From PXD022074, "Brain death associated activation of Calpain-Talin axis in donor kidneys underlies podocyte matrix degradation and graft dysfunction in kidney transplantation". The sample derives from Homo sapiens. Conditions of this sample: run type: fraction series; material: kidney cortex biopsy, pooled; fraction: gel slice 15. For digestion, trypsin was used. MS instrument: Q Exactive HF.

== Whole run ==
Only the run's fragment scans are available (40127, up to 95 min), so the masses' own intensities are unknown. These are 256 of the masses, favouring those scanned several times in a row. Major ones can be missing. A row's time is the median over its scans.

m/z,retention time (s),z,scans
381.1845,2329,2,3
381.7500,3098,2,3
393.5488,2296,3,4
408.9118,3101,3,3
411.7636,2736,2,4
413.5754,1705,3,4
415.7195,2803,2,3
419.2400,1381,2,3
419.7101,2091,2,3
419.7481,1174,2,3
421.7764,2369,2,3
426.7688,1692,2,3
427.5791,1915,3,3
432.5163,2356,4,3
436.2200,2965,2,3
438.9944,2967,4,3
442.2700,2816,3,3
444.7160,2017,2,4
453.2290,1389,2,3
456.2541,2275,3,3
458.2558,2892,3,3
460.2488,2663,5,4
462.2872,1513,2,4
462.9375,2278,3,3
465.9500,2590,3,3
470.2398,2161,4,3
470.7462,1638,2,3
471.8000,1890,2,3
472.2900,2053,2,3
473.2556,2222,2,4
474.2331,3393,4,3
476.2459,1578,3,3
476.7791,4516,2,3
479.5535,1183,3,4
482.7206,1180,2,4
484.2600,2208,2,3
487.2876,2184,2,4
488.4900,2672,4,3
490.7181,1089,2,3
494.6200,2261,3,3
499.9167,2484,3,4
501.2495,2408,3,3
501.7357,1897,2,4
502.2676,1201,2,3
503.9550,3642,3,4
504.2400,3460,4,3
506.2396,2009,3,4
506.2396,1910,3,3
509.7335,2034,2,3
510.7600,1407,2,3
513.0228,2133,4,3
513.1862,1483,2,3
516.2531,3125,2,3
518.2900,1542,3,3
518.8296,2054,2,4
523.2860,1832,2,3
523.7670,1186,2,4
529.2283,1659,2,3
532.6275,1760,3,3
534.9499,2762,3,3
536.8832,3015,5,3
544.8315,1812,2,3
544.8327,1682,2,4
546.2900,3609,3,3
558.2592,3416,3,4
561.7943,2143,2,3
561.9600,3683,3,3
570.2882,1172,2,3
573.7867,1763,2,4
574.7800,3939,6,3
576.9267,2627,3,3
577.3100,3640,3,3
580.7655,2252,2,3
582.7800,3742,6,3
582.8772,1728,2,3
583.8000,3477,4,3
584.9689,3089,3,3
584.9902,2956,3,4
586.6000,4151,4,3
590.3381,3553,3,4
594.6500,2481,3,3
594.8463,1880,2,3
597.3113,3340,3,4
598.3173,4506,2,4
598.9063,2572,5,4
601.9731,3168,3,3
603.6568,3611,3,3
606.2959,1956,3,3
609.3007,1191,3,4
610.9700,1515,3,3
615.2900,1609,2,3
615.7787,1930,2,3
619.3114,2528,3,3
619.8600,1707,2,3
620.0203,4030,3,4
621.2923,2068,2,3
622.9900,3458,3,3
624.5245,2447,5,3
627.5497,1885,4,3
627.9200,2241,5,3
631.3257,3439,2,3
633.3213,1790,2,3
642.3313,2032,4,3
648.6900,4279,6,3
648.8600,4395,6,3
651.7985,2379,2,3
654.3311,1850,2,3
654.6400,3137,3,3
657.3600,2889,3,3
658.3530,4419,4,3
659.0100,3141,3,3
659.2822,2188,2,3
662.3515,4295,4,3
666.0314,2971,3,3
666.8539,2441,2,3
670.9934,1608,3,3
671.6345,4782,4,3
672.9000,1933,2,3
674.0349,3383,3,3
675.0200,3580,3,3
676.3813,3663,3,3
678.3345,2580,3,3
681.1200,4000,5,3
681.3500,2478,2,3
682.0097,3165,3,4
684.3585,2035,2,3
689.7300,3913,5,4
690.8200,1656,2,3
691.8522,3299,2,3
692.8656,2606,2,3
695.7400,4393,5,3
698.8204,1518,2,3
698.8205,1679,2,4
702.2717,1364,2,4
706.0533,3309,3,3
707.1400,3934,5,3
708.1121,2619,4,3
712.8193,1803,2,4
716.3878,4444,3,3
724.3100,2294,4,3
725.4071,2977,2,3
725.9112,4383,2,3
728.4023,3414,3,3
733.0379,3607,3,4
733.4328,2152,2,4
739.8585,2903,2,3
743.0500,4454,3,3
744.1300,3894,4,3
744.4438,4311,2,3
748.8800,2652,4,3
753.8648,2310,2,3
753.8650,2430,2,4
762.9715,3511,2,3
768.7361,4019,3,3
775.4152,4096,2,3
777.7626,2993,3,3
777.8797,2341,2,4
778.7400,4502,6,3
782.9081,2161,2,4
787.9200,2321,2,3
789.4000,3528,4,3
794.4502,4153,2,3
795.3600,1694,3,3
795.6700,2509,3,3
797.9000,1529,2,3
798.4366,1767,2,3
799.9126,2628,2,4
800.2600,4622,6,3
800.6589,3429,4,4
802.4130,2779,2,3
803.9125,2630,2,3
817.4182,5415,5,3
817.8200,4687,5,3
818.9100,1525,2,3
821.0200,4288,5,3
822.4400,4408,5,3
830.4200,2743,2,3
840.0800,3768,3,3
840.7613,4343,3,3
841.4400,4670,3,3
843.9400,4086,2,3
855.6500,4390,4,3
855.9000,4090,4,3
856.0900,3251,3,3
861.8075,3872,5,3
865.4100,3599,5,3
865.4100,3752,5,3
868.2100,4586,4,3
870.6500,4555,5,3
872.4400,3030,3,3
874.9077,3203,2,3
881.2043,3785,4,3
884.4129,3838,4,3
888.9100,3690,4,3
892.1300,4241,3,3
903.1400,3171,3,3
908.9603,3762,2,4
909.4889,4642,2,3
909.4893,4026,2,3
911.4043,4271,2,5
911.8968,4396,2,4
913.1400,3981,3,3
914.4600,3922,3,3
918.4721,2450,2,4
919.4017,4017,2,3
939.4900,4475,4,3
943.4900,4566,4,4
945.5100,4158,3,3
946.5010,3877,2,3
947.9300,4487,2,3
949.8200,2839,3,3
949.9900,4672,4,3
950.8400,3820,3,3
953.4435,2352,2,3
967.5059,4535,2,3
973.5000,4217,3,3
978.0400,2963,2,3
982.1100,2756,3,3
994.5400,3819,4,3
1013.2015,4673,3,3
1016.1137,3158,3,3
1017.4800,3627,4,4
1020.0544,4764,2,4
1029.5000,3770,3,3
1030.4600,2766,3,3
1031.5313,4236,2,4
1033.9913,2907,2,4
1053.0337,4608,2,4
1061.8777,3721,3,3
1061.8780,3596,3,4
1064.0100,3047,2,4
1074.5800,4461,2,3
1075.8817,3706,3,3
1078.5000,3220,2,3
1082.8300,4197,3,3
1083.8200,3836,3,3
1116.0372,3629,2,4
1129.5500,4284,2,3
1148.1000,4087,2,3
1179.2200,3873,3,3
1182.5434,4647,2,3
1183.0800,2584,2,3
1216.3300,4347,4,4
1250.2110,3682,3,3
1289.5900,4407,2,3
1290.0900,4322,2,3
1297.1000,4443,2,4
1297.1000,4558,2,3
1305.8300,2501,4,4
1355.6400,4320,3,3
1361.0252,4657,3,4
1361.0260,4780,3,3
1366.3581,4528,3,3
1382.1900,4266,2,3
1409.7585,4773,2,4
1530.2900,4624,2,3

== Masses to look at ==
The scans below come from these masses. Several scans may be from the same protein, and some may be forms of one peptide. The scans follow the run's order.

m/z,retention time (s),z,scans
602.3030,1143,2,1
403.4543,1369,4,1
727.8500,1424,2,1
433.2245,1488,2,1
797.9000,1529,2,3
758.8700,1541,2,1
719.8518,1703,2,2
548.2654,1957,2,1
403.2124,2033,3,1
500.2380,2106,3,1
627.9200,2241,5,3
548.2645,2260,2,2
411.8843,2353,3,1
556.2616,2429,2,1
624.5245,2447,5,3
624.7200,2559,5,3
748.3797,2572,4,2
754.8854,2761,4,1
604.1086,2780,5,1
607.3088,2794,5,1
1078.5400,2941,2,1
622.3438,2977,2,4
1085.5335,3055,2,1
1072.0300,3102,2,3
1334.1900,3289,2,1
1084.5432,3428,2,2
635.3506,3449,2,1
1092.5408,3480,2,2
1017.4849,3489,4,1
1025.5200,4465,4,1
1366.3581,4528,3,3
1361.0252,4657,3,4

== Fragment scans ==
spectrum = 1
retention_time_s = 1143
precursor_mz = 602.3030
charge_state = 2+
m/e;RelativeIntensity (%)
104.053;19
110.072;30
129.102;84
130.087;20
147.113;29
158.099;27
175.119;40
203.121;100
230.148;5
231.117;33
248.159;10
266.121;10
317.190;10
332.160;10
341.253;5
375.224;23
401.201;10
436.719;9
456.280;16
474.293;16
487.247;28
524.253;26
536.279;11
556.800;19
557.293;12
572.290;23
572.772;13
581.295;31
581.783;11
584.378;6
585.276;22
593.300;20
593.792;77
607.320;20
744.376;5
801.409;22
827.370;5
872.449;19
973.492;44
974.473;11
Candidate: MVTAGHAC(cam)TKK, 98%
Protein: Fructose-bisphosphate aldolase B (ALDOB, P05062)
Identified fragments: 104.053 (immonium M); 110.072 (immonium H); 129.102 (y1-18); 130.087 (y1-17); 147.113 (y1); 203.121 (a2); 230.148 (internal-TK); 231.117 (b2); 266.121 (internal-AGH); 332.160 (b3); 401.201 (y7^2+); 436.719 (y8^2+); 487.247 (y9^2+); 536.279 (y4); 593.300 (p-18^2+); 593.792 (p-17^2+); 607.320 (y5); 744.376 (y6); 801.409 (y7); 872.449 (y8); 973.492 (y9)

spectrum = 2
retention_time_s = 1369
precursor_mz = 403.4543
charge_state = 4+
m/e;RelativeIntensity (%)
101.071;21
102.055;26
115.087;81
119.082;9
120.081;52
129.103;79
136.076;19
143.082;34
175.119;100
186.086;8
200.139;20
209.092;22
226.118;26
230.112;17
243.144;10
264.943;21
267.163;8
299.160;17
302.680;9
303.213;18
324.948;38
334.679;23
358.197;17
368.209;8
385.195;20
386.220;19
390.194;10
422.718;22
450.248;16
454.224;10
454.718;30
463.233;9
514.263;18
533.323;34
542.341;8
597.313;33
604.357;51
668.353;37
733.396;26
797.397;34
Candidate: AANKEATQEAFM(ox)KR, 99%
Protein: Fructose-bisphosphate aldolase B (ALDOB, P05062)
Identified fragments: 101.071 (immonium Q); 102.055 (immonium E); 115.087 (a2); 120.081 (immonium F); 143.082 (b2); 175.119 (y1); 186.086 (internal-AN); 230.112 (internal-TQ); 243.144 (internal-NK); 267.163 (y4-64^2+); 299.160 (y4^2+); 302.680 (y5-64^2+); 303.213 (y2); 334.679 (y5^2+); 390.194 (y6-18^2+); 450.248 (y3); 454.224 (y7-18^2+); 454.718 (y7-17^2+); 463.233 (y7^2+); 514.263 (b5); 597.313 (y4); 604.357 (y5-64); 668.353 (y5); 733.396 (y6-64); 797.397 (y6)

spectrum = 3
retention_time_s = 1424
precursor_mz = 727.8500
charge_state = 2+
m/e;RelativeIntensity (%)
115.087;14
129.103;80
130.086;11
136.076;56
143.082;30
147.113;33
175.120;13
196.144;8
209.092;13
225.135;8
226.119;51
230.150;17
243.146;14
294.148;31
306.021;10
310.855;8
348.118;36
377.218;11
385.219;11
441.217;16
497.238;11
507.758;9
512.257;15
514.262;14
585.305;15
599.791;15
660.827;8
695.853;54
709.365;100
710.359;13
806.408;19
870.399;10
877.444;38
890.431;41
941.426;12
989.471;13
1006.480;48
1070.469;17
Against scan 2, the neutral mass is about 156.10 Da lighter. The peaks in common include scan 2's b2 and b5. Moved by the same mass: scan 2's y2 to 147.113 (y1 here), y3 to 294.148 (y2 here), y4 to 441.217 (y3 here), y5 to 512.257 (y4 here).
Candidate: AANKEATQEAFM(ox)K, 99%
Protein: Fructose-bisphosphate aldolase B (ALDOB, P05062)
Identified fragments: 115.087 (a2); 129.103 (y1-18); 130.086 (y1-17); 143.082 (b2); 147.113 (y1); 230.150 (y2-64); 294.148 (y2); 377.218 (y3-64); 385.219 (b4); 441.217 (y3); 497.238 (b5-17); 512.257 (y4); 514.262 (b5); 585.305 (b6); 599.791 (y10^2+); 695.853 (p-64^2+); 806.408 (y7-64); 870.399 (y7); 877.444 (y8-64); 941.426 (y8); 1006.480 (y9-64); 1070.469 (y9)

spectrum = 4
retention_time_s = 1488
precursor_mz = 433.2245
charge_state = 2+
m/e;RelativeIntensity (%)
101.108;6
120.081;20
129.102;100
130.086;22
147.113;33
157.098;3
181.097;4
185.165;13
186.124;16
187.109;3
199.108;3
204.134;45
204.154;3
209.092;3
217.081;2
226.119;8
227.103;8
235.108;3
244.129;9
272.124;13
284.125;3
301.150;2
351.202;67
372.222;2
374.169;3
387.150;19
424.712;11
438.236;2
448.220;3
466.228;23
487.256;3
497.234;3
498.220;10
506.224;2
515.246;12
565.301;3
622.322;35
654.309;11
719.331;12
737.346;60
Candidate: KDGVDFGK, 99%
Protein: Fructose-bisphosphate aldolase B (ALDOB, P05062)
Identified fragments: 101.108 (a1); 120.081 (immonium F); 129.102 (y1-18); 130.086 (y1-17); 147.113 (y1); 157.098 (internal-GV); 186.124 (y2-18); 187.109 (y2-17); 204.134 (y2); 226.119 (b2-18); 227.103 (b2-17); 244.129 (b2); 272.124 (internal-DGV); 284.125 (b3-17); 301.150 (b3); 351.202 (y3); 387.150 (internal-DGVD); 424.712 (p-17^2+); 448.220 (y4-18); 466.228 (y4); 497.234 (b5-18); 498.220 (b5-17); 515.246 (b5); 565.301 (y5); 622.322 (y6); 719.331 (b7); 737.346 (y7)

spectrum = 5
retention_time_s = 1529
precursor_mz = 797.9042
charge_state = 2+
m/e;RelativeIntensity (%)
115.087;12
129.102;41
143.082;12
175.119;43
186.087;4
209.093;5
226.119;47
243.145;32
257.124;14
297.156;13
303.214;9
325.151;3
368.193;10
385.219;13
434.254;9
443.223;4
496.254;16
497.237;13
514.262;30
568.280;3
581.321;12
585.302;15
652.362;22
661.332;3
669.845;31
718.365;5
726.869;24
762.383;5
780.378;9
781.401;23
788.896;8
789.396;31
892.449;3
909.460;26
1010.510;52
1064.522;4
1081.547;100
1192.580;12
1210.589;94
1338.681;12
Compared with scan 2, the neutral mass is about 15.99 Da lighter. The peaks in common include that scan's b2, b5, y1 and y2. Moved by the same mass: that scan's y3 to 434.254, y4 to 581.321, y5 to 652.362, y6 to 781.401.
Candidate: AANKEATQEAFMKR, 99%
Protein: Fructose-bisphosphate aldolase B (ALDOB, P05062)
Identified fragments: 115.087 (a2); 143.082 (b2); 175.119 (y1); 186.087 (internal-AN); 243.145 (internal-NK); 257.124 (b3); 303.214 (y2); 368.193 (b4-17); 385.219 (b4); 434.254 (y3); 443.223 (internal-ANKE); 496.254 (b5-18); 497.237 (b5-17); 514.262 (b5); 581.321 (y4); 585.302 (b6); 652.362 (y5); 661.332 (y11-17^2+); 669.845 (y11^2+); 726.869 (y12^2+); 762.383 (y13^2+); 781.401 (y6); 788.896 (p-18^2+); 789.396 (p-17^2+); 909.460 (y7); 1010.510 (y8); 1064.522 (y9-17); 1081.547 (y9); 1192.580 (y10-18); 1210.589 (y10); 1338.681 (y11)

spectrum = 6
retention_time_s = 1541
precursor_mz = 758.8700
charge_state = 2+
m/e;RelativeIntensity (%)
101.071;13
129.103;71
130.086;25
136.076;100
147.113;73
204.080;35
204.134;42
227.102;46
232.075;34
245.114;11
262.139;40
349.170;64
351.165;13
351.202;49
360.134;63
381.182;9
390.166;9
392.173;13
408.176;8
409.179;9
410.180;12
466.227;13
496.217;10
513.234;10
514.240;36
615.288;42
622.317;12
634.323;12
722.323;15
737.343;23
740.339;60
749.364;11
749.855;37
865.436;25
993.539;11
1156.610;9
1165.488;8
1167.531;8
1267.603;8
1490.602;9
Candidate: C(cam)AQYKKDGVDFGK with an M+1 precursor, 99%
Protein: Fructose-bisphosphate aldolase B (ALDOB, P05062)
Identified fragments: 101.071 (immonium Q); 129.103 (y1-18); 130.086 (y1-17); 136.076 (immonium Y); 147.113 (y1); 204.080 (a2); 204.134 (y2); 232.075 (b2); 351.202 (y3); 360.134 (b3); 466.227 (y4); 622.317 (y6); 634.323 (y11-17^2+); 737.343 (y7); 749.364 (p-18^2+); 749.855 (p-17^2+); 865.436 (y8); 993.539 (y9); 1156.610 (y10)

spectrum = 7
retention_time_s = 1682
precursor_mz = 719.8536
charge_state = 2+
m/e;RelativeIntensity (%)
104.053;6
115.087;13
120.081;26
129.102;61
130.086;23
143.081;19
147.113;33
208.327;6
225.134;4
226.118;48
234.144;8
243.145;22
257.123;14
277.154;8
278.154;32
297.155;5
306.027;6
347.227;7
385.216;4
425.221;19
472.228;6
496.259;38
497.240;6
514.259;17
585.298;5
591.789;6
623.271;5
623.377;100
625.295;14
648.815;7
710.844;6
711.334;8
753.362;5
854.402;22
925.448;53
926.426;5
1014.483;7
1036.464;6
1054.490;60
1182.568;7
Compared with scan 3, the neutral mass is about 15.99 Da lighter. The peaks in common include that scan's b2, b4, b5, b6 and y1. Moved by the same mass: that scan's y2 to 278.154, y3 to 425.221, y4 to 496.259, y7 to 854.402, y8 to 925.448.
Candidate: AANKEATQEAFMK, 99%
Protein: Fructose-bisphosphate aldolase B (ALDOB, P05062)
Identified fragments: 104.053 (immonium M); 115.087 (a2); 120.081 (immonium F); 129.102 (y1-18); 130.086 (y1-17); 143.081 (b2); 147.113 (y1); 243.145 (internal-NK); 257.123 (b3); 278.154 (y2); 385.216 (b4); 425.221 (y3); 472.228 (b9^2+); 496.259 (y4); 497.240 (b5-17); 514.259 (b5); 585.298 (b6); 591.789 (y10^2+); 625.295 (y5); 648.815 (y11^2+); 710.844 (p-18^2+); 711.334 (p-17^2+); 753.362 (y6); 854.402 (y7); 925.448 (y8); 926.426 (b9-17); 1014.483 (b10); 1036.464 (y9-18); 1054.490 (y9); 1182.568 (y10)

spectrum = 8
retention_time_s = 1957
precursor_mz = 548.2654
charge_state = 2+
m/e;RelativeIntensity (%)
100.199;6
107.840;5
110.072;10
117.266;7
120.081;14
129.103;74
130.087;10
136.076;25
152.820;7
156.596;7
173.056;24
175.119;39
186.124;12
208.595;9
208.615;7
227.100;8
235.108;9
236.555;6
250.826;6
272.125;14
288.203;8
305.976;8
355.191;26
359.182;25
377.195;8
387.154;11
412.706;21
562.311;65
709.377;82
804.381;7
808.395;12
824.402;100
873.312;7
Candidate: DGVDFGKW(ox)R, 90%
Protein: Fructose-bisphosphate aldolase B (ALDOB, P05062)
Identified fragments: 120.081 (immonium F); 173.056 (b2); 175.119 (y1); 186.124 (internal-GK); 272.125 (b3); 355.191 (y5^2+); 359.182 (y2-18); 377.195 (y2); 387.154 (b4); 412.706 (y6^2+); 562.311 (y4); 709.377 (y5); 824.402 (y6)

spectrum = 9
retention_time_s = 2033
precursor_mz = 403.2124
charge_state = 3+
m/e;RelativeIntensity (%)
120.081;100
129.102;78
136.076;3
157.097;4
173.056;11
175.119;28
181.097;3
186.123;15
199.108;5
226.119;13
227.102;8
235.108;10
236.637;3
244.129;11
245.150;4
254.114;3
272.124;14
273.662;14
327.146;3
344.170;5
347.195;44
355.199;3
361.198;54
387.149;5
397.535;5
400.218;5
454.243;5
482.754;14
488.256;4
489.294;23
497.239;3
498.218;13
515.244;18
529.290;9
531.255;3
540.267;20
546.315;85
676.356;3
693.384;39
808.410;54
Compared with scan 4, the neutral mass is about 342.18 Da heavier. Shared peaks include that scan's b2 and b5. Moved by the same mass: that scan's y1 to 489.294 (y3 here), y2 to 546.315 (y4 here), y3 to 693.384 (y5 here), y4 to 808.410 (y6 here).
Candidate: KDGVDFGKWR, 99%
Protein: Fructose-bisphosphate aldolase B (ALDOB, P05062)
Identified fragments: 120.081 (immonium F); 129.102 (internal-GV-28); 157.097 (internal-GV); 173.056 (internal-DG); 175.119 (y1); 186.123 (internal-GK); 226.119 (b2-18); 227.102 (b2-17); 236.637 (y3-17^2+); 244.129 (b2); 245.150 (y3^2+); 272.124 (internal-DGV); 273.662 (y4^2+); 344.170 (y2-17); 347.195 (y5^2+); 361.198 (y2); 387.149 (internal-DGVD); 397.535 (p-17^3+); 400.218 (b4); 454.243 (y7^2+); 482.754 (y8^2+); 489.294 (y3); 497.239 (b5-18); 498.218 (b5-17); 515.244 (b5); 529.290 (y4-17); 540.267 (y9^2+); 546.315 (y4); 676.356 (y5-17); 693.384 (y5); 808.410 (y6)

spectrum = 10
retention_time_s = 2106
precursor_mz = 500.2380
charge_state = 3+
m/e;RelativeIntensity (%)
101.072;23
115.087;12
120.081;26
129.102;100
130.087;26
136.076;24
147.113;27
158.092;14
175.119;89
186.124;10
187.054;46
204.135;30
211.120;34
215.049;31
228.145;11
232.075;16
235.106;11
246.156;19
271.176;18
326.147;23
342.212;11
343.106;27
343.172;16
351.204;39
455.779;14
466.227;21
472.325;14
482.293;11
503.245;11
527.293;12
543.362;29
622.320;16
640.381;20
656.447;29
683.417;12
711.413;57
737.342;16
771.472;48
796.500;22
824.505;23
Against scan 4, this peptide measures about 633.26 Da heavier. Recurring here: that scan's y1, y2, y3, y4, y6 and y7.
Candidate: C(cam)AQ(-nh3)YKKDGVDFGK, 75%
Protein: Fructose-bisphosphate aldolase B (ALDOB, P05062), if the peptide is right
Identified fragments: 120.081 (immonium F); 129.102 (y1-18); 130.087 (y1-17); 136.076 (immonium Y); 147.113 (y1); 186.124 (y2-18); 204.135 (y2); 232.075 (b2); 343.106 (b3); 351.204 (y3); 466.227 (y4); 622.320 (y6); 737.342 (y7)

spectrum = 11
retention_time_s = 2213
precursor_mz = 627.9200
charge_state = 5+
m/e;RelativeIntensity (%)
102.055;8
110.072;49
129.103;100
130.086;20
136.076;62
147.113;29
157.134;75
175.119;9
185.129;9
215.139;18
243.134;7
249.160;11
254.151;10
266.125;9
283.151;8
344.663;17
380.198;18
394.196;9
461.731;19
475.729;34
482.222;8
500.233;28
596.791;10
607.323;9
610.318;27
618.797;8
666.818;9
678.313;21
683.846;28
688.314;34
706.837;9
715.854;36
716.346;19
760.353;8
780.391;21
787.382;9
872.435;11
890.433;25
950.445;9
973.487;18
Against scan 1, the neutral mass is about 1931.97 Da heavier. Recurring here: that scan's y1, y5, y8 and y9.
Candidate: ALNDHHVYLEGTLLKPN(deam)M(ox)VTAGHAC(cam)TKK, 60%; else ALNDHHVYLEGTLLKPNM(ox)VTAGHAC(cam)TKK with an M+1 precursor, 20%
A deamidated peptide is hard to tell from a heavier isotope of the unmodified one.
Protein: Fructose-bisphosphate aldolase B (ALDOB, P05062), if the peptide is right
Identified fragments (top candidate): 102.055 (immonium E); 110.072 (immonium H); 129.103 (y1-18); 130.086 (y1-17); 136.076 (immonium Y); 147.113 (y1); 157.134 (a2); 185.129 (b2); 215.139 (internal-TL); 243.134 (internal-LE); 266.125 (internal-AGH); 344.663 (b6^2+); 394.196 (b7^2+); 475.729 (b8^2+); 596.791 (b10^2+); 607.323 (y5); 666.818 (b12-18^2+); 688.314 (b6); 716.346 (y13^2+); 780.391 (y14^2+); 787.382 (b7); 872.435 (y8); 950.445 (b8); 973.487 (y9)

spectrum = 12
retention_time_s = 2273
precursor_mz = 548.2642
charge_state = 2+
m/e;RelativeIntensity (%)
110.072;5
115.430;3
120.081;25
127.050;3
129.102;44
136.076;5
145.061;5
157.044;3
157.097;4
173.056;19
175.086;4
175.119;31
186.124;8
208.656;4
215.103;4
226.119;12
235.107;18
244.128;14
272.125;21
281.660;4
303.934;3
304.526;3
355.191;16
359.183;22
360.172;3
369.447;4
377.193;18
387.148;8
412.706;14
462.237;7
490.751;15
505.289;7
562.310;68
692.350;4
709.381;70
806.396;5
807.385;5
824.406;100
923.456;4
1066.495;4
The same precursor as scan 8, but 5 min later. The peaks in common include scan 8's b4, y1, y2, y4, y5, y5^2+, y6 and y6^2+.
Candidate: DGVDFGKW(ox)R, 90%
Protein: Fructose-bisphosphate aldolase B (ALDOB, P05062)
Identified fragments: 120.081 (immonium F); 129.102 (internal-GV-28); 145.061 (a2); 157.097 (internal-GV); 173.056 (b2); 175.119 (y1); 186.124 (internal-GK); 215.103 (internal-VD); 244.128 (a3); 272.125 (b3); 281.660 (y4^2+); 355.191 (y5^2+); 359.183 (y2-18); 360.172 (b7^2+); 377.193 (y2); 387.148 (b4); 412.706 (y6^2+); 462.237 (y7^2+); 490.751 (y8^2+); 505.289 (y3); 562.310 (y4); 692.350 (y5-17); 709.381 (y5); 806.396 (y6-18); 807.385 (y6-17); 824.406 (y6)

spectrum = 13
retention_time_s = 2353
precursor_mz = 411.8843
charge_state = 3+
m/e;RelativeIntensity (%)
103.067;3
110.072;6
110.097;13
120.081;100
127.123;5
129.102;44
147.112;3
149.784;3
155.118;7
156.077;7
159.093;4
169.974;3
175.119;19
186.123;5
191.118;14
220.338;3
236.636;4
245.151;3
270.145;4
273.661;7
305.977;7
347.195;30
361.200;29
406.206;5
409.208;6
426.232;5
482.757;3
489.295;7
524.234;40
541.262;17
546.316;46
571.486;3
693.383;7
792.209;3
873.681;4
Compared with scan 9, the neutral mass is about 26.02 Da heavier. The peaks in common include that scan's y2, y3, y3^2+, y4, y4^2+, y5, y5^2+ and y8^2+. Shifted by that mass: that scan's b2 to 270.145, b4 to 426.232, b5 to 541.262.
Candidate: (+26)-KDGVDFGKWR, 80%
Protein: Fructose-bisphosphate aldolase B (ALDOB, P05062), if the peptide is right
Identified fragments: 120.081 (immonium F); 127.123 (a1); 155.118 (b1); 159.093 (immonium W); 175.119 (y1); 186.123 (internal-GK); 236.636 (y3-17^2+); 245.151 (y3^2+); 270.145 (b2); 273.661 (y4^2+); 347.195 (y5^2+); 361.200 (y2); 406.206 (p-17^3+); 409.208 (b4-17); 426.232 (b4); 482.757 (y8^2+); 489.295 (y3); 524.234 (b5-17); 541.262 (b5); 546.316 (y4); 693.383 (y5)

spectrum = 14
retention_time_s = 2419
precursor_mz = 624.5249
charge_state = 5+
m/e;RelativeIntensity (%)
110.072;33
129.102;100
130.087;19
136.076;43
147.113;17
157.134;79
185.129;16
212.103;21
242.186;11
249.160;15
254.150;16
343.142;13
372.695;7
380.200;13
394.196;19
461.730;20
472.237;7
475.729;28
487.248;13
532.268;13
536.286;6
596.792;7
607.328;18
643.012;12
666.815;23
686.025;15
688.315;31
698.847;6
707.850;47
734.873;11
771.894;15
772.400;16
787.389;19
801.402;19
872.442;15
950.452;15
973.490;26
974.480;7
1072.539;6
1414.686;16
Compared with scan 1, this peptide measures about 1915.00 Da heavier. The peaks in common include scan 1's y1, y4, y5, y7, y8, y9 and y9^2+.
Candidate: ALNDHHVYLEGTLLKPNMVTAGHAC(cam)TKK, 99%
Protein: Fructose-bisphosphate aldolase B (ALDOB, P05062)
Identified fragments: 110.072 (immonium H); 129.102 (y1-18); 130.087 (y1-17); 136.076 (immonium Y); 147.113 (y1); 157.134 (a2); 185.129 (b2); 212.103 (internal-PN); 242.186 (internal-LK); 343.142 (internal-PNM); 372.695 (y6^2+); 394.196 (b7^2+); 472.237 (y13^3+); 475.729 (b8^2+); 487.248 (y9^2+); 532.268 (b9^2+); 536.286 (y4); 596.792 (b10^2+); 607.328 (y5); 643.012 (y18^3+); 666.815 (b12-18^2+); 686.025 (y19^3+); 688.315 (b6); 698.847 (y13-18^2+); 707.850 (y13^2+); 771.894 (y14^2+); 772.400 (y14^2+ iso1); 787.389 (b7); 801.402 (y7); 872.442 (y8); 950.452 (b8); 973.490 (y9); 1414.686 (y13)

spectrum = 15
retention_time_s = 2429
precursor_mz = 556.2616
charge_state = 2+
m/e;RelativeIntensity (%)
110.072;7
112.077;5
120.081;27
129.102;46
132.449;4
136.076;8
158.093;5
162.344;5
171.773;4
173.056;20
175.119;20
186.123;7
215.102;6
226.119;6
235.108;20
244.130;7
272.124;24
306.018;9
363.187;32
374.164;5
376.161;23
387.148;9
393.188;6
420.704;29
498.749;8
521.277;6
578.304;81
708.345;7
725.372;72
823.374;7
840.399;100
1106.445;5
Compared with scan 8, this peptide measures about 15.99 Da heavier. Shared peaks include that scan's b2, b3, b4 and y1. Moved by the same mass, divided by the ion's charge: that scan's y2 to 393.188, y4 to 578.304, y5 to 725.372, y5^2+ to 363.187, y6 to 840.399.
Candidate: DGVDFGKW(diox)R, 90%
Protein: Fructose-bisphosphate aldolase B (ALDOB, P05062)
Identified fragments: 120.081 (immonium F); 158.093 (y1-17); 173.056 (b2); 175.119 (y1); 186.123 (internal-GK); 215.102 (internal-VD); 244.130 (a3); 272.124 (b3); 363.187 (y5^2+); 376.161 (y2-17); 387.148 (b4); 393.188 (y2); 420.704 (y6^2+); 498.749 (y8^2+); 578.304 (y4); 708.345 (y5-17); 725.372 (y5); 823.374 (y6-17); 840.399 (y6)

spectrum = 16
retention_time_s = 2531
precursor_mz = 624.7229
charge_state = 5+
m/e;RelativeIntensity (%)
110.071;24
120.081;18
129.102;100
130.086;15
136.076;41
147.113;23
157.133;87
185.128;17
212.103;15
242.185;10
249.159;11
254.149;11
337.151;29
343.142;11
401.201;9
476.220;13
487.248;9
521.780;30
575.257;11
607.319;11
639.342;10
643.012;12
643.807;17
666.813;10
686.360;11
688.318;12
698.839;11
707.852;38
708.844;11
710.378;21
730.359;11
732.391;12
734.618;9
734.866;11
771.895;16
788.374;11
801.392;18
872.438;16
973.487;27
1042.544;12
Compared with scan 14, the neutral mass is about 0.99 Da heavier. The peaks in common include that scan's y5, y7, y8, y9, y9^2+, y13^2+, y14^2+ and y18^3+. Moved by the same mass, divided by the ion's charge: that scan's b7 to 788.374, b8^2+ to 476.220.
Candidate: ALN(deam)DHHVYLEGTLLKPNMVTAGHAC(cam)TKK, 60%; else ALNDHHVYLEGTLLKPNMVTAGHAC(cam)TKK with an M+1 precursor, 15%
A deamidated peptide is hard to tell from a heavier isotope of the unmodified one.
Protein: Fructose-bisphosphate aldolase B (ALDOB, P05062), if the peptide is right
Identified fragments (top candidate): 110.071 (immonium H); 129.102 (y1-18); 130.086 (y1-17); 136.076 (immonium Y); 147.113 (y1); 157.133 (a2); 185.128 (b2); 212.103 (internal-PN); 242.185 (internal-LK); 343.142 (internal-PNM); 401.201 (y7^2+); 476.220 (b8^2+); 487.248 (y9^2+); 607.319 (y5); 643.012 (y18^3+); 698.839 (y13-18^2+); 707.852 (y13^2+); 771.895 (y14^2+); 788.374 (b7); 801.392 (y7); 872.438 (y8); 973.487 (y9)

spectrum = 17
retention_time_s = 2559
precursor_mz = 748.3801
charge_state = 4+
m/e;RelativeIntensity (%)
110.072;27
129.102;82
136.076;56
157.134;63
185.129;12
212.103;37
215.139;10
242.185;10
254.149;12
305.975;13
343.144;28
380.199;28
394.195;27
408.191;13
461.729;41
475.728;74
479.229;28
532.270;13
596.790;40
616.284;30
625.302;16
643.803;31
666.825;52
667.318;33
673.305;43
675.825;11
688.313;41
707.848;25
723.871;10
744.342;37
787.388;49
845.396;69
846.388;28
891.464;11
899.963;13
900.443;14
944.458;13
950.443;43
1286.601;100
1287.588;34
Against scan 14, this peptide measures about 128.10 Da lighter. Recurring here: that scan's b2, b6, b7, b7^2+, b8, b8^2+, b9^2+ and b10^2+. Shifted by that mass: scan 14's y4 to 408.191 (y3 here), y5 to 479.229 (y4 here), y7 to 673.305 (y6 here), y8 to 744.342 (y7 here), y9 to 845.396 (y8 here).
Candidate: ALNDHHVYLEGTLLKPNMVTAGHAC(cam)TK, 99%
Protein: Fructose-bisphosphate aldolase B (ALDOB, P05062)
Identified fragments: 110.072 (immonium H); 129.102 (y1-18); 136.076 (immonium Y); 157.134 (a2); 185.129 (b2); 212.103 (internal-PN); 215.139 (internal-TL); 242.185 (internal-LK); 343.144 (internal-PNM); 394.195 (b7^2+); 408.191 (y3); 475.728 (b8^2+); 479.229 (y4); 532.270 (b9^2+); 596.790 (b10^2+); 616.284 (y5); 625.302 (b11^2+); 643.803 (y12^2+); 666.825 (b12-18^2+); 667.318 (b12-17^2+); 673.305 (y6); 675.825 (b12^2+); 688.313 (b6); 707.848 (y13^2+); 744.342 (y7); 787.388 (b7); 845.396 (y8); 891.464 (y17-17^2+); 899.963 (y17^2+); 944.458 (y9); 950.443 (b8); 1286.601 (y12)

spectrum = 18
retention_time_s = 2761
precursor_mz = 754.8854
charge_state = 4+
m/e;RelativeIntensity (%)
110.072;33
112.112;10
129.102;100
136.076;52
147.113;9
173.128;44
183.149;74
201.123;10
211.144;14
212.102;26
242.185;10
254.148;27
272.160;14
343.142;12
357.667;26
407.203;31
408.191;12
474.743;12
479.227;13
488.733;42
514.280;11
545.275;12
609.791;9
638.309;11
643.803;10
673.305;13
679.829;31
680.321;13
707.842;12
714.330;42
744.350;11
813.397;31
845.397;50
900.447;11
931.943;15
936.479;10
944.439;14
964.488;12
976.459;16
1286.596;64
Compared with scan 17, this peptide measures about 26.02 Da heavier. The peaks in common include scan 17's y3, y4, y6, y7, y8, y12, y12^2+ and y13^2+. Moved by the same mass, divided by the ion's charge: scan 17's b2 to 211.144, b6 to 714.330, b7 to 813.397, b7^2+ to 407.203, b8 to 976.459.
Candidate: (+26)-ALNDHHVYLEGTLLKPNMVTAGHAC(cam)TK, 85%
Protein: Fructose-bisphosphate aldolase B (ALDOB, P05062)
Identified fragments: 110.072 (immonium H); 129.102 (y1-18); 136.076 (immonium Y); 147.113 (y1); 173.128 (internal-VT-28); 183.149 (a2); 201.123 (internal-VT); 211.144 (b2); 212.102 (internal-PN); 242.185 (internal-LK); 254.148 (internal-GTL-18); 272.160 (internal-GTL); 343.142 (internal-PNM); 357.667 (b6^2+); 407.203 (b7^2+); 408.191 (y3); 479.227 (y4); 488.733 (b8^2+); 545.275 (b9^2+); 609.791 (b10^2+); 638.309 (b11^2+); 643.803 (y12^2+); 673.305 (y6); 679.829 (b12-18^2+); 680.321 (b12-17^2+); 707.842 (y13^2+); 714.330 (b6); 744.350 (y7); 813.397 (b7); 845.397 (y8); 964.488 (y18^2+); 976.459 (b8); 1286.596 (y12)

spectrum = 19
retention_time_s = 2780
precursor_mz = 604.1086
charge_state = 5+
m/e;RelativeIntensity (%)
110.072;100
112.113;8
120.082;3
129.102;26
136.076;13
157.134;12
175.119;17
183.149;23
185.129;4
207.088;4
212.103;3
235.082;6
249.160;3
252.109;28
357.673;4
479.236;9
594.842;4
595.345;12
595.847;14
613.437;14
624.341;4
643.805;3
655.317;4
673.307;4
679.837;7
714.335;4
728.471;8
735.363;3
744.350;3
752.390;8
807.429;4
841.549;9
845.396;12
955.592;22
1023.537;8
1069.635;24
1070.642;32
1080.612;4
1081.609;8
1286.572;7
Same neutral mass and time as scan 18, whose b6, b6^2+, y4, y6, y7, y8, y12 and y12^2+ recur. So this is probably the same peptide, though this scan can't settle it alone.
Candidate: unassigned

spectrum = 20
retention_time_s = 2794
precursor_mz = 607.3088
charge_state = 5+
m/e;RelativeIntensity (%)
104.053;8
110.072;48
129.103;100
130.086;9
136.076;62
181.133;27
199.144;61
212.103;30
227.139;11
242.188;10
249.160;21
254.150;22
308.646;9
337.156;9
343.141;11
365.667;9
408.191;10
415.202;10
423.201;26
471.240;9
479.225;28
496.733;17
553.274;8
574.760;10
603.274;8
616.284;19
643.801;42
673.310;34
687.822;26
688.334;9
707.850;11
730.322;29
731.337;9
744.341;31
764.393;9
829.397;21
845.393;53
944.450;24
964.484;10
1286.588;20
Compared with scan 17, the neutral mass is about 42.02 Da heavier. The peaks in common include that scan's y5, y6, y7, y8, y9, y12, y12^2+ and y13^2+. Shifted by that mass, divided by the ion's charge: that scan's b2 to 227.139, b6 to 730.322, b7 to 829.397, b7^2+ to 415.202, b8^2+ to 496.733.
Candidate: (ac)-ALNDHHVYLEGTLLKPNMVTAGHAC(cam)TK, 90%
Protein: Fructose-bisphosphate aldolase B (ALDOB, P05062)
Identified fragments: 104.053 (immonium M); 110.072 (immonium H); 129.103 (y1-18); 130.086 (y1-17); 136.076 (immonium Y); 199.144 (a2); 212.103 (internal-PN); 227.139 (b2); 242.188 (internal-LK); 308.646 (y5^2+); 337.156 (y6^2+); 343.141 (internal-PNM); 365.667 (b6^2+); 408.191 (y3); 415.202 (b7^2+); 423.201 (y8^2+); 471.240 (internal-KPNM); 479.225 (y4); 496.733 (b8^2+); 553.274 (b9^2+); 616.284 (y5); 643.801 (y12^2+); 673.310 (y6); 687.822 (b12-18^2+); 707.850 (y13^2+); 730.322 (b6); 744.341 (y7); 764.393 (y14^2+); 829.397 (b7); 845.393 (y8); 944.450 (y9); 964.484 (y18^2+); 1286.588 (y12)

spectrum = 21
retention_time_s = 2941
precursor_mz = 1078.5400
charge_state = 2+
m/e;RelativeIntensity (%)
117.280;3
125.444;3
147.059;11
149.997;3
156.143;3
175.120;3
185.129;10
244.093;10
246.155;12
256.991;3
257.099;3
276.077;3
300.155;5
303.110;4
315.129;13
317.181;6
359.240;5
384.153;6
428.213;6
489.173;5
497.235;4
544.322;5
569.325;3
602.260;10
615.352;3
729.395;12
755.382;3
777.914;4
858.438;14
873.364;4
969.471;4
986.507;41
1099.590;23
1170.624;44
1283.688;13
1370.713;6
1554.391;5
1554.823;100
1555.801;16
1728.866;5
Candidate: IADQC(pam)PSSLAIQENANALAR, 90%
Protein: Fructose-bisphosphate aldolase B (ALDOB, P05062)
Identified fragments: 175.120 (y1); 185.129 (b2); 244.093 (internal-DQ); 246.155 (y2); 300.155 (b3); 303.110 (internal-QC(pam)); 315.129 (internal-ADQ); 359.240 (y3); 428.213 (b4); 489.173 (internal-ADQC(pam)); 544.322 (y5); 569.325 (internal-PSSLAI); 602.260 (b5); 615.352 (y6); 729.395 (y7); 777.914 (y15^2+); 858.438 (y8); 873.364 (b8); 969.471 (y9-17); 986.507 (y9); 1099.590 (y10); 1170.624 (y11); 1283.688 (y12); 1370.713 (y13); 1554.823 (y15); 1728.866 (y16)

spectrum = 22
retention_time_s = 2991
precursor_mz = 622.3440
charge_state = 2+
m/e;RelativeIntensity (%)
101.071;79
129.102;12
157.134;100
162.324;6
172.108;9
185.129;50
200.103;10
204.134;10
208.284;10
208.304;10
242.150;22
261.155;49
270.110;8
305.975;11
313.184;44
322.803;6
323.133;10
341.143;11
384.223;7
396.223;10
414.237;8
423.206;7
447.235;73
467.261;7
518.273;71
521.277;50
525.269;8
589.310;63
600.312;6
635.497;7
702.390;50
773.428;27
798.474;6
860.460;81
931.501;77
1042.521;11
Candidate: ALQASALAAWGGK, 99%
Protein: Fructose-bisphosphate aldolase B (ALDOB, P05062)
Identified fragments: 101.071 (immonium Q); 129.102 (y1-18); 157.134 (a2); 172.108 (internal-QA-28); 185.129 (b2); 200.103 (internal-QA); 204.134 (y2); 242.150 (internal-LQ); 261.155 (y3); 313.184 (b3); 384.223 (b4); 447.235 (y4); 518.273 (y5); 521.277 (y11-18^2+); 525.269 (b6-17); 589.310 (y6); 702.390 (y7); 773.428 (y8); 860.460 (y9); 931.501 (y10); 1042.521 (y11-17)

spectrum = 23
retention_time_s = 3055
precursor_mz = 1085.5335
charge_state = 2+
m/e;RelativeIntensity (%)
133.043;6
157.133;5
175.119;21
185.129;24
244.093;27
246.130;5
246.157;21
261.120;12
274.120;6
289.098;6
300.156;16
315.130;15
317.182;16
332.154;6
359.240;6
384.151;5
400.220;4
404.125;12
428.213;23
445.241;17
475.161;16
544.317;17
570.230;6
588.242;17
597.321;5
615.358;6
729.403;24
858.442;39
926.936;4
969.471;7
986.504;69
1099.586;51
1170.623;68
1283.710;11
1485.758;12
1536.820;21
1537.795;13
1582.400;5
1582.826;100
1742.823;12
Candidate: IADQC(cam)PS(fo)SLAIQENANALAR, 45%; else IADQC(cam)PSS(fo)LAIQENANALAR, 45%
The fragments leave the site open.
Protein: Fructose-bisphosphate aldolase B (ALDOB, P05062)
Identified fragments (top candidate): 133.043 (immonium C(cam)); 157.133 (a2); 175.119 (y1); 185.129 (b2); 244.093 (internal-DQ); 246.157 (y2); 289.098 (internal-QC(cam)); 300.156 (b3); 315.130 (internal-ADQ); 359.240 (y3); 400.220 (a4); 404.125 (internal-DQC(cam)); 428.213 (b4); 475.161 (internal-ADQC(cam)); 544.317 (y5); 570.230 (b5-18); 588.242 (b5); 597.321 (internal-PS(fo)SLAI); 615.358 (y6); 729.403 (y7); 858.442 (y8); 969.471 (y9-17); 986.504 (y9); 1099.586 (y10); 1170.623 (y11); 1283.710 (y12); 1485.758 (y14); 1582.826 (y15)

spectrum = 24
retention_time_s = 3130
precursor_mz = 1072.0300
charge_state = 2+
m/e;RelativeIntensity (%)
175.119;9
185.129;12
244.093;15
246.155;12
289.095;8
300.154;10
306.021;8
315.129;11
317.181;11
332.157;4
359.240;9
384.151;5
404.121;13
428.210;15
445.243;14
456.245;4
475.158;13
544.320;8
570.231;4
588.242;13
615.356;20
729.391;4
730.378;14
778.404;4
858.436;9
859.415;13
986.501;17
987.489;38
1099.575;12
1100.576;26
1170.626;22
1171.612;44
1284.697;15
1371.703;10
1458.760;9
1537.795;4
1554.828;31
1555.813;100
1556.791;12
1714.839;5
Compared with scan 21, this peptide measures about 13.02 Da lighter. Recurring here: scan 21's b2, b3, b4, y1, y2, y3, y5 and y6.
Candidate: IADQC(cam)PSSLAIQEN(deam)ANALAR, 95%
Protein: Fructose-bisphosphate aldolase B (ALDOB, P05062)
Identified fragments: 175.119 (y1); 185.129 (b2); 244.093 (internal-DQ); 246.155 (y2); 289.095 (internal-QC(cam)); 300.154 (b3); 315.129 (internal-ADQ); 359.240 (y3); 404.121 (internal-DQC(cam)); 428.210 (b4); 456.245 (internal-PSSLA); 475.158 (internal-ADQC(cam)); 544.320 (y5); 570.231 (b5-18); 588.242 (b5); 615.356 (y6); 730.378 (y7); 778.404 (y15^2+); 858.436 (y16^2+); 859.415 (y8); 987.489 (y9); 1100.576 (y10); 1171.612 (y11); 1284.697 (y12); 1371.703 (y13); 1458.760 (y14); 1537.795 (y15-18); 1555.813 (y15)

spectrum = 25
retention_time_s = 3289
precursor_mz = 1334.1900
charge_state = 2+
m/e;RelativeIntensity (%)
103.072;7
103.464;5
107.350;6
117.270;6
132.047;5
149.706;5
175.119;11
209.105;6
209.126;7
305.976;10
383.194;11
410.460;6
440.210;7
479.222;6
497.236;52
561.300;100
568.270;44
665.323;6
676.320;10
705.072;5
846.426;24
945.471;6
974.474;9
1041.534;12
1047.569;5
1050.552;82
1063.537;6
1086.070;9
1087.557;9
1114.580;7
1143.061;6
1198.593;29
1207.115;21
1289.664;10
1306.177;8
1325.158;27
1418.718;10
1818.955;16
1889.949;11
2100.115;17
Candidate: (+26)-LDQGGAPLAGTNKETTIQGLDGLSER, 90%
Protein: Fructose-bisphosphate aldolase B (ALDOB, P05062)
Identified fragments: 175.119 (y1); 383.194 (b3); 440.210 (b4); 479.222 (b5-18); 497.236 (b5); 561.300 (y5); 568.270 (b6); 665.323 (b7); 676.320 (y6); 846.426 (y8); 945.471 (y18^2+); 974.474 (y9); 1041.534 (y20-18^2+); 1050.552 (y20^2+); 1086.070 (y21^2+); 1087.557 (y10); 1114.580 (y22^2+); 1198.593 (y24-17^2+); 1207.115 (y24^2+); 1289.664 (y12); 1325.158 (p-18^2+); 1418.718 (y13); 1818.955 (y17); 1889.949 (y18); 2100.115 (y20)

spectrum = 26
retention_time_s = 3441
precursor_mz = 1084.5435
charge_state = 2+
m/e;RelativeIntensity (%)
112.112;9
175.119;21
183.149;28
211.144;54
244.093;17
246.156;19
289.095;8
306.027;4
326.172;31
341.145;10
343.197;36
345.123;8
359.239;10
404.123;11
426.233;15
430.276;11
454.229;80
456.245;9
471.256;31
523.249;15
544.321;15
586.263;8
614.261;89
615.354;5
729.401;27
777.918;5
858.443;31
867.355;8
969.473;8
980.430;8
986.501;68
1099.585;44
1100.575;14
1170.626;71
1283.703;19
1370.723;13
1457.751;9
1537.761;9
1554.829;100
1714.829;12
Relative to scan 21, this peptide measures about 12.01 Da heavier. Recurring here: that scan's y8, y9, y10, y11, y12, y13, y15 and y15^2+. Shifted by that mass: that scan's b5 to 614.261.
Candidate: (+26)-IADQC(cam)PSSLAIQENANALAR, 85%
Protein: Fructose-bisphosphate aldolase B (ALDOB, P05062)
Identified fragments: 112.112 (a1); 175.119 (y1); 183.149 (a2); 211.144 (b2); 244.093 (internal-DQ); 246.156 (y2); 289.095 (internal-QC(cam)); 326.172 (b3); 345.123 (internal-C(cam)PS); 359.239 (y3); 404.123 (internal-DQC(cam)); 426.233 (a4); 430.276 (y4); 454.229 (b4); 456.245 (internal-PSSLA); 544.321 (y5); 586.263 (a5); 614.261 (b5); 615.354 (y6); 729.401 (y7); 777.918 (y15^2+); 858.443 (y8); 969.473 (y9-17); 986.501 (y9); 1099.585 (y10); 1170.626 (y11); 1283.703 (y12); 1370.723 (y13); 1554.829 (y15)

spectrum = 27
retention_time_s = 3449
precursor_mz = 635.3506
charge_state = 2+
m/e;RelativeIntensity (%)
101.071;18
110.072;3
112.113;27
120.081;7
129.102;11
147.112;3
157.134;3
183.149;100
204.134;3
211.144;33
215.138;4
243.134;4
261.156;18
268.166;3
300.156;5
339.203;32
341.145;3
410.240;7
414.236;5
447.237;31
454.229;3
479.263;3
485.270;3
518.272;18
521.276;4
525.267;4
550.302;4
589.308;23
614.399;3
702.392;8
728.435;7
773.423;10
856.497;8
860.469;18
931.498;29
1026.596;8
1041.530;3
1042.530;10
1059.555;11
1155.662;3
Against scan 22, this peptide measures about 26.01 Da heavier. Recurring here: scan 22's y3, y4, y5, y6, y7, y8, y9 and y10. Moved by the same mass: that scan's b2 to 211.144, b3 to 339.203, b4 to 410.240.
Candidate: (+26)-ALQASALAAWGGK, 85%
Protein: Fructose-bisphosphate aldolase B (ALDOB, P05062)
Identified fragments: 101.071 (immonium Q); 129.102 (y1-18); 147.112 (y1); 183.149 (a2); 204.134 (y2); 211.144 (b2); 261.156 (y3); 339.203 (b3); 410.240 (b4); 447.237 (y4); 479.263 (b5-18); 518.272 (y5); 521.276 (y11-18^2+); 550.302 (b6-18); 589.308 (y6); 702.392 (y7); 773.423 (y8); 860.469 (y9); 931.498 (y10); 1042.530 (y11-17); 1059.555 (y11)

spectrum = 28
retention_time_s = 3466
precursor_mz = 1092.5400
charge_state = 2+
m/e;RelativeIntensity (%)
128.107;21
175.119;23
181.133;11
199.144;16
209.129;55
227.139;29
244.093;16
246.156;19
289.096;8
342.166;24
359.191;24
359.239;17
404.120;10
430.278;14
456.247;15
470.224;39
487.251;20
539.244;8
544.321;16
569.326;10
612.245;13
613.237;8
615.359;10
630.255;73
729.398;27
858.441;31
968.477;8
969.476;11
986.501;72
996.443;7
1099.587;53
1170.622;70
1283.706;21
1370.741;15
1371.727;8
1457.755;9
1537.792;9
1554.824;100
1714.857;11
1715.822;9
Compared with scan 26, this peptide measures about 15.99 Da heavier. The peaks in common include scan 26's y7, y8, y9, y10, y11, y12, y13 and y15. Shifted by that mass: scan 26's b2 to 227.139, b3 to 342.166, b4 to 470.224, b5 to 630.255.
Candidate: (ac)-IADQC(cam)PSSLAIQENANALAR, 85%
Protein: Fructose-bisphosphate aldolase B (ALDOB, P05062)
Identified fragments: 128.107 (a1); 175.119 (y1); 199.144 (a2); 209.129 (b2-18); 227.139 (b2); 244.093 (internal-DQ); 246.156 (y2); 289.096 (internal-QC(cam)); 342.166 (b3); 359.191 (internal-SSLA); 359.239 (y3); 430.278 (y4); 456.247 (internal-PSSLA); 470.224 (b4); 544.321 (y5); 569.326 (internal-PSSLAI); 612.245 (b5-18); 615.359 (y6); 630.255 (b5); 729.398 (y7); 858.441 (y8); 969.476 (y9-17); 986.501 (y9); 996.443 (b9-18); 1099.587 (y10); 1170.622 (y11); 1283.706 (y12); 1370.741 (y13); 1537.792 (y15-17); 1554.824 (y15); 1714.857 (y16)

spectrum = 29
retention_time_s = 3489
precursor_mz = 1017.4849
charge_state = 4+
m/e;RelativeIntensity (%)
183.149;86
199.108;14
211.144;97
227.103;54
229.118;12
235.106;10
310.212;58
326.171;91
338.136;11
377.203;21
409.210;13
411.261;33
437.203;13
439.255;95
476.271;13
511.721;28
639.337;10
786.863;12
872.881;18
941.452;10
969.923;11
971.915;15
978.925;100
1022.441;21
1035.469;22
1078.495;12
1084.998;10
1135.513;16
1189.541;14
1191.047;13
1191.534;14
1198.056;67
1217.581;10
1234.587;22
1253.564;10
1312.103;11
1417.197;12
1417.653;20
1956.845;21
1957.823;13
Candidate: YASIC(cam)QQNGLVPIVEPEVIPDGDHDLEHC(pam)QYVTEK, 40%
Protein: Fructose-bisphosphate aldolase B (ALDOB, P05062), if the peptide is right
Identified fragments: 183.149 (internal-PI-28); 199.108 (internal-EP-28); 211.144 (internal-PI); 227.103 (internal-EP); 229.118 (internal-VE); 235.106 (b2); 310.212 (internal-LVP); 326.171 (internal-VEP); 377.203 (y3); 439.255 (internal-PIVE); 476.271 (y4); 639.337 (y5); 786.863 (y12^2+); 872.881 (y14^2+); 941.452 (y7); 969.923 (y16-18^2+); 978.925 (y16^2+); 1022.441 (b9); 1035.469 (y17^2+); 1078.495 (y8); 1084.998 (y18^2+); 1135.513 (b10); 1189.541 (y9-18); 1198.056 (y20^2+); 1217.581 (b11-17); 1234.587 (b11); 1253.564 (y21-18^2+); 1312.103 (y22^2+); 1417.197 (y24^2+); 1417.653 (y11-18); 1956.845 (y16)

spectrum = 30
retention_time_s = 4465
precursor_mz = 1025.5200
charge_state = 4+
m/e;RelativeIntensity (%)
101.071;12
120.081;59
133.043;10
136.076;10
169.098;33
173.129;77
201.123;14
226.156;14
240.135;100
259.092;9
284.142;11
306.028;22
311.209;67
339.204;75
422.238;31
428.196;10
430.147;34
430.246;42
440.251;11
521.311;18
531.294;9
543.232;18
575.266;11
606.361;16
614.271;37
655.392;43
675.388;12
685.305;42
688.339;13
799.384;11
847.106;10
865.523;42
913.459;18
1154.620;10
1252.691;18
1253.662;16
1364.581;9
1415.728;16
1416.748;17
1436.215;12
Candidate: TVPAAVPGIC(cam)FLSGGM(ox)SEEDATLNLNAINLC(cam)PLPKPWK with an M+2 precursor, 50%
Protein: Fructose-bisphosphate aldolase B (ALDOB, P05062), if the peptide is right
Identified fragments: 120.081 (immonium F); 133.043 (immonium C(cam)); 173.129 (a2); 201.123 (b2); 240.135 (internal-PAA); 339.204 (internal-VPAA); 422.238 (b5-18); 428.196 (internal-PGIC(cam)); 430.246 (y3); 440.251 (b5); 521.311 (b6-18); 575.266 (internal-PGIC(cam)F); 655.392 (y5); 675.388 (b8-18); 865.523 (y7); 1252.691 (y10); 1436.215 (y26^2+)

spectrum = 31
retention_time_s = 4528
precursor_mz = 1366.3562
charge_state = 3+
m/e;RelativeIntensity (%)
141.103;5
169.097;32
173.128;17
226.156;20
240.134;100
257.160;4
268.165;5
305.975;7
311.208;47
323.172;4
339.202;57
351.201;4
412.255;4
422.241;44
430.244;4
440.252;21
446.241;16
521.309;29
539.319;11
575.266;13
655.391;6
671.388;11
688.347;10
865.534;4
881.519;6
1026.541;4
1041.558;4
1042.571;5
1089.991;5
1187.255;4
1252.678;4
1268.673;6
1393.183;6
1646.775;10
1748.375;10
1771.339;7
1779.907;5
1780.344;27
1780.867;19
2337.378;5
Candidate: TVPAAVPGIC(cam)FLSGGMSEEDATLNLNAINLC(cam)PLPKPW(ox)K, 35%
Protein: Fructose-bisphosphate aldolase B (ALDOB, P05062), if the peptide is right
Identified fragments: 173.128 (a2); 240.134 (internal-PAA); 268.165 (internal-VPA); 339.202 (internal-VPAA); 351.201 (b4-18); 412.255 (a5); 422.241 (b5-18); 440.252 (b5); 446.241 (y3); 521.309 (b6-18); 539.319 (b6); 575.266 (internal-PGIC(cam)F); 671.388 (y5); 688.347 (internal-PGIC(cam)FL); 881.519 (y7); 1041.558 (y8); 1268.673 (y10)

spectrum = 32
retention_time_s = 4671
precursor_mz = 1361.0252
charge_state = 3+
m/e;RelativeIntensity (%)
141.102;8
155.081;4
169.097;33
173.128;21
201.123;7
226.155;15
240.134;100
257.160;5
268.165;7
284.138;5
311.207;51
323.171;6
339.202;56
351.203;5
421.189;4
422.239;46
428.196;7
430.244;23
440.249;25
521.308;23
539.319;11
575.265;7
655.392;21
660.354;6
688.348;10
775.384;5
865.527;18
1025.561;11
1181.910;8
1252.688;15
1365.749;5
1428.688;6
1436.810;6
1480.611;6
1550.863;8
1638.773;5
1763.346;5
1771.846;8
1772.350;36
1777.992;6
Candidate: TVPAAVPGIC(cam)FLSGGMSEEDATLNLNAINLC(cam)PLPKPWK, 90%
Protein: Fructose-bisphosphate aldolase B (ALDOB, P05062)
Identified fragments: 141.102 (internal-PA-28); 155.081 (internal-PG); 169.097 (internal-PA); 173.128 (a2); 201.123 (b2); 226.155 (internal-PK); 240.134 (internal-PAA); 268.165 (internal-VPA); 284.138 (internal-PW); 339.202 (internal-VPAA); 351.203 (b4-18); 421.189 (internal-IC(cam)F); 422.239 (b5-18); 428.196 (internal-PGIC(cam)); 430.244 (y3); 440.249 (b5); 521.308 (b6-18); 539.319 (b6); 575.265 (internal-PGIC(cam)F); 655.392 (y5); 688.348 (internal-PGIC(cam)FL); 865.527 (y7); 1025.561 (y8); 1252.688 (y10); 1436.810 (y12); 1550.863 (y13); 1763.346 (y32-17^2+); 1777.992 (y15)

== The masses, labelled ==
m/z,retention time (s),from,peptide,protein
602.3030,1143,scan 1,MVTAGHAC(cam)TKK,ALDOB
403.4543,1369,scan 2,AANKEATQEAFM(ox)KR,ALDOB
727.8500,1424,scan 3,AANKEATQEAFM(ox)K,ALDOB
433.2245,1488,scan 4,KDGVDFGK,ALDOB
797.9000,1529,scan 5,AANKEATQEAFMKR,ALDOB
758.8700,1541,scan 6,C(cam)AQYKKDGVDFGK with an M+1 precursor,ALDOB
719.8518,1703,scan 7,AANKEATQEAFMK,ALDOB
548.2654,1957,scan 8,DGVDFGKW(ox)R,ALDOB
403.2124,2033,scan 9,KDGVDFGKWR,ALDOB
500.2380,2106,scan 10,C(cam)AQ(-nh3)YKKDGVDFGK (uncertain),"ALDOB, if the peptide is right"
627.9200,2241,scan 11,ALNDHHVYLEGTLLKPN(deam)M(ox)VTAGHAC(cam)TKK (uncertain),"ALDOB, if the peptide is right"
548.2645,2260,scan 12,DGVDFGKW(ox)R,ALDOB
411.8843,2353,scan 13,(+26)-KDGVDFGKWR (uncertain),"ALDOB, if the peptide is right"
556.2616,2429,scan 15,DGVDFGKW(diox)R,ALDOB
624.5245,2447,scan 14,ALNDHHVYLEGTLLKPNMVTAGHAC(cam)TKK,ALDOB
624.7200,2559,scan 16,ALN(deam)DHHVYLEGTLLKPNMVTAGHAC(cam)TKK (uncertain),"ALDOB, if the peptide is right"
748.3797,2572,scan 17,ALNDHHVYLEGTLLKPNMVTAGHAC(cam)TK,ALDOB
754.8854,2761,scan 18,(+26)-ALNDHHVYLEGTLLKPNMVTAGHAC(cam)TK,ALDOB
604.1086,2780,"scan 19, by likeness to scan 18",(+26)-ALNDHHVYLEGTLLKPNMVTAGHAC(cam)TK,ALDOB
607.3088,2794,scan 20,(ac)-ALNDHHVYLEGTLLKPNMVTAGHAC(cam)TK,ALDOB
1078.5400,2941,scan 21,IADQC(pam)PSSLAIQENANALAR,ALDOB
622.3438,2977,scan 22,ALQASALAAWGGK,ALDOB
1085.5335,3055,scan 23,IADQC(cam)PS(fo)SLAIQENANALAR (site uncertain),ALDOB
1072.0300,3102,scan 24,IADQC(cam)PSSLAIQEN(deam)ANALAR,ALDOB
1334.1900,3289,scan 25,(+26)-LDQGGAPLAGTNKETTIQGLDGLSER,ALDOB
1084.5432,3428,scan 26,(+26)-IADQC(cam)PSSLAIQENANALAR,ALDOB
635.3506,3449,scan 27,(+26)-ALQASALAAWGGK,ALDOB
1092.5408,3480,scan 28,(ac)-IADQC(cam)PSSLAIQENANALAR,ALDOB
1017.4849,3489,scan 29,YASIC(cam)QQNGLVPIVEPEVIPDGDHDLEHC(pam)QYVTEK (only a guess),"ALDOB, if the peptide is right"
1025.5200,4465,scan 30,TVPAAVPGIC(cam)FLSGGM(ox)SEEDATLNLNAINLC(cam)PLPKPWK with an M+2 precursor (only a guess),"ALDOB, if the peptide is right"
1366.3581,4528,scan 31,TVPAAVPGIC(cam)FLSGGMSEEDATLNLNAINLC(cam)PLPKPW(ox)K (only a guess),"ALDOB, if the peptide is right"
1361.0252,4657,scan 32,TVPAAVPGIC(cam)FLSGGMSEEDATLNLNAINLC(cam)PLPKPWK,ALDOB

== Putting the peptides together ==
- Scans 1, 2, 3, 4, 5, 6, 7, 8, 9, 12, 14, 15, 17, 18, 20, 21, 22, 23, 24, 25, 26, 27, 28 and 32: 13 peptides of Fructose-bisphosphate aldolase B (ALDOB, P05062). These scans cover residues 109-149, 154-173, 216-243, 260-297 and 305-331 of its 364 residues. Scans 10, 11, 13, 16, 29, 30 and 31 may belong here too.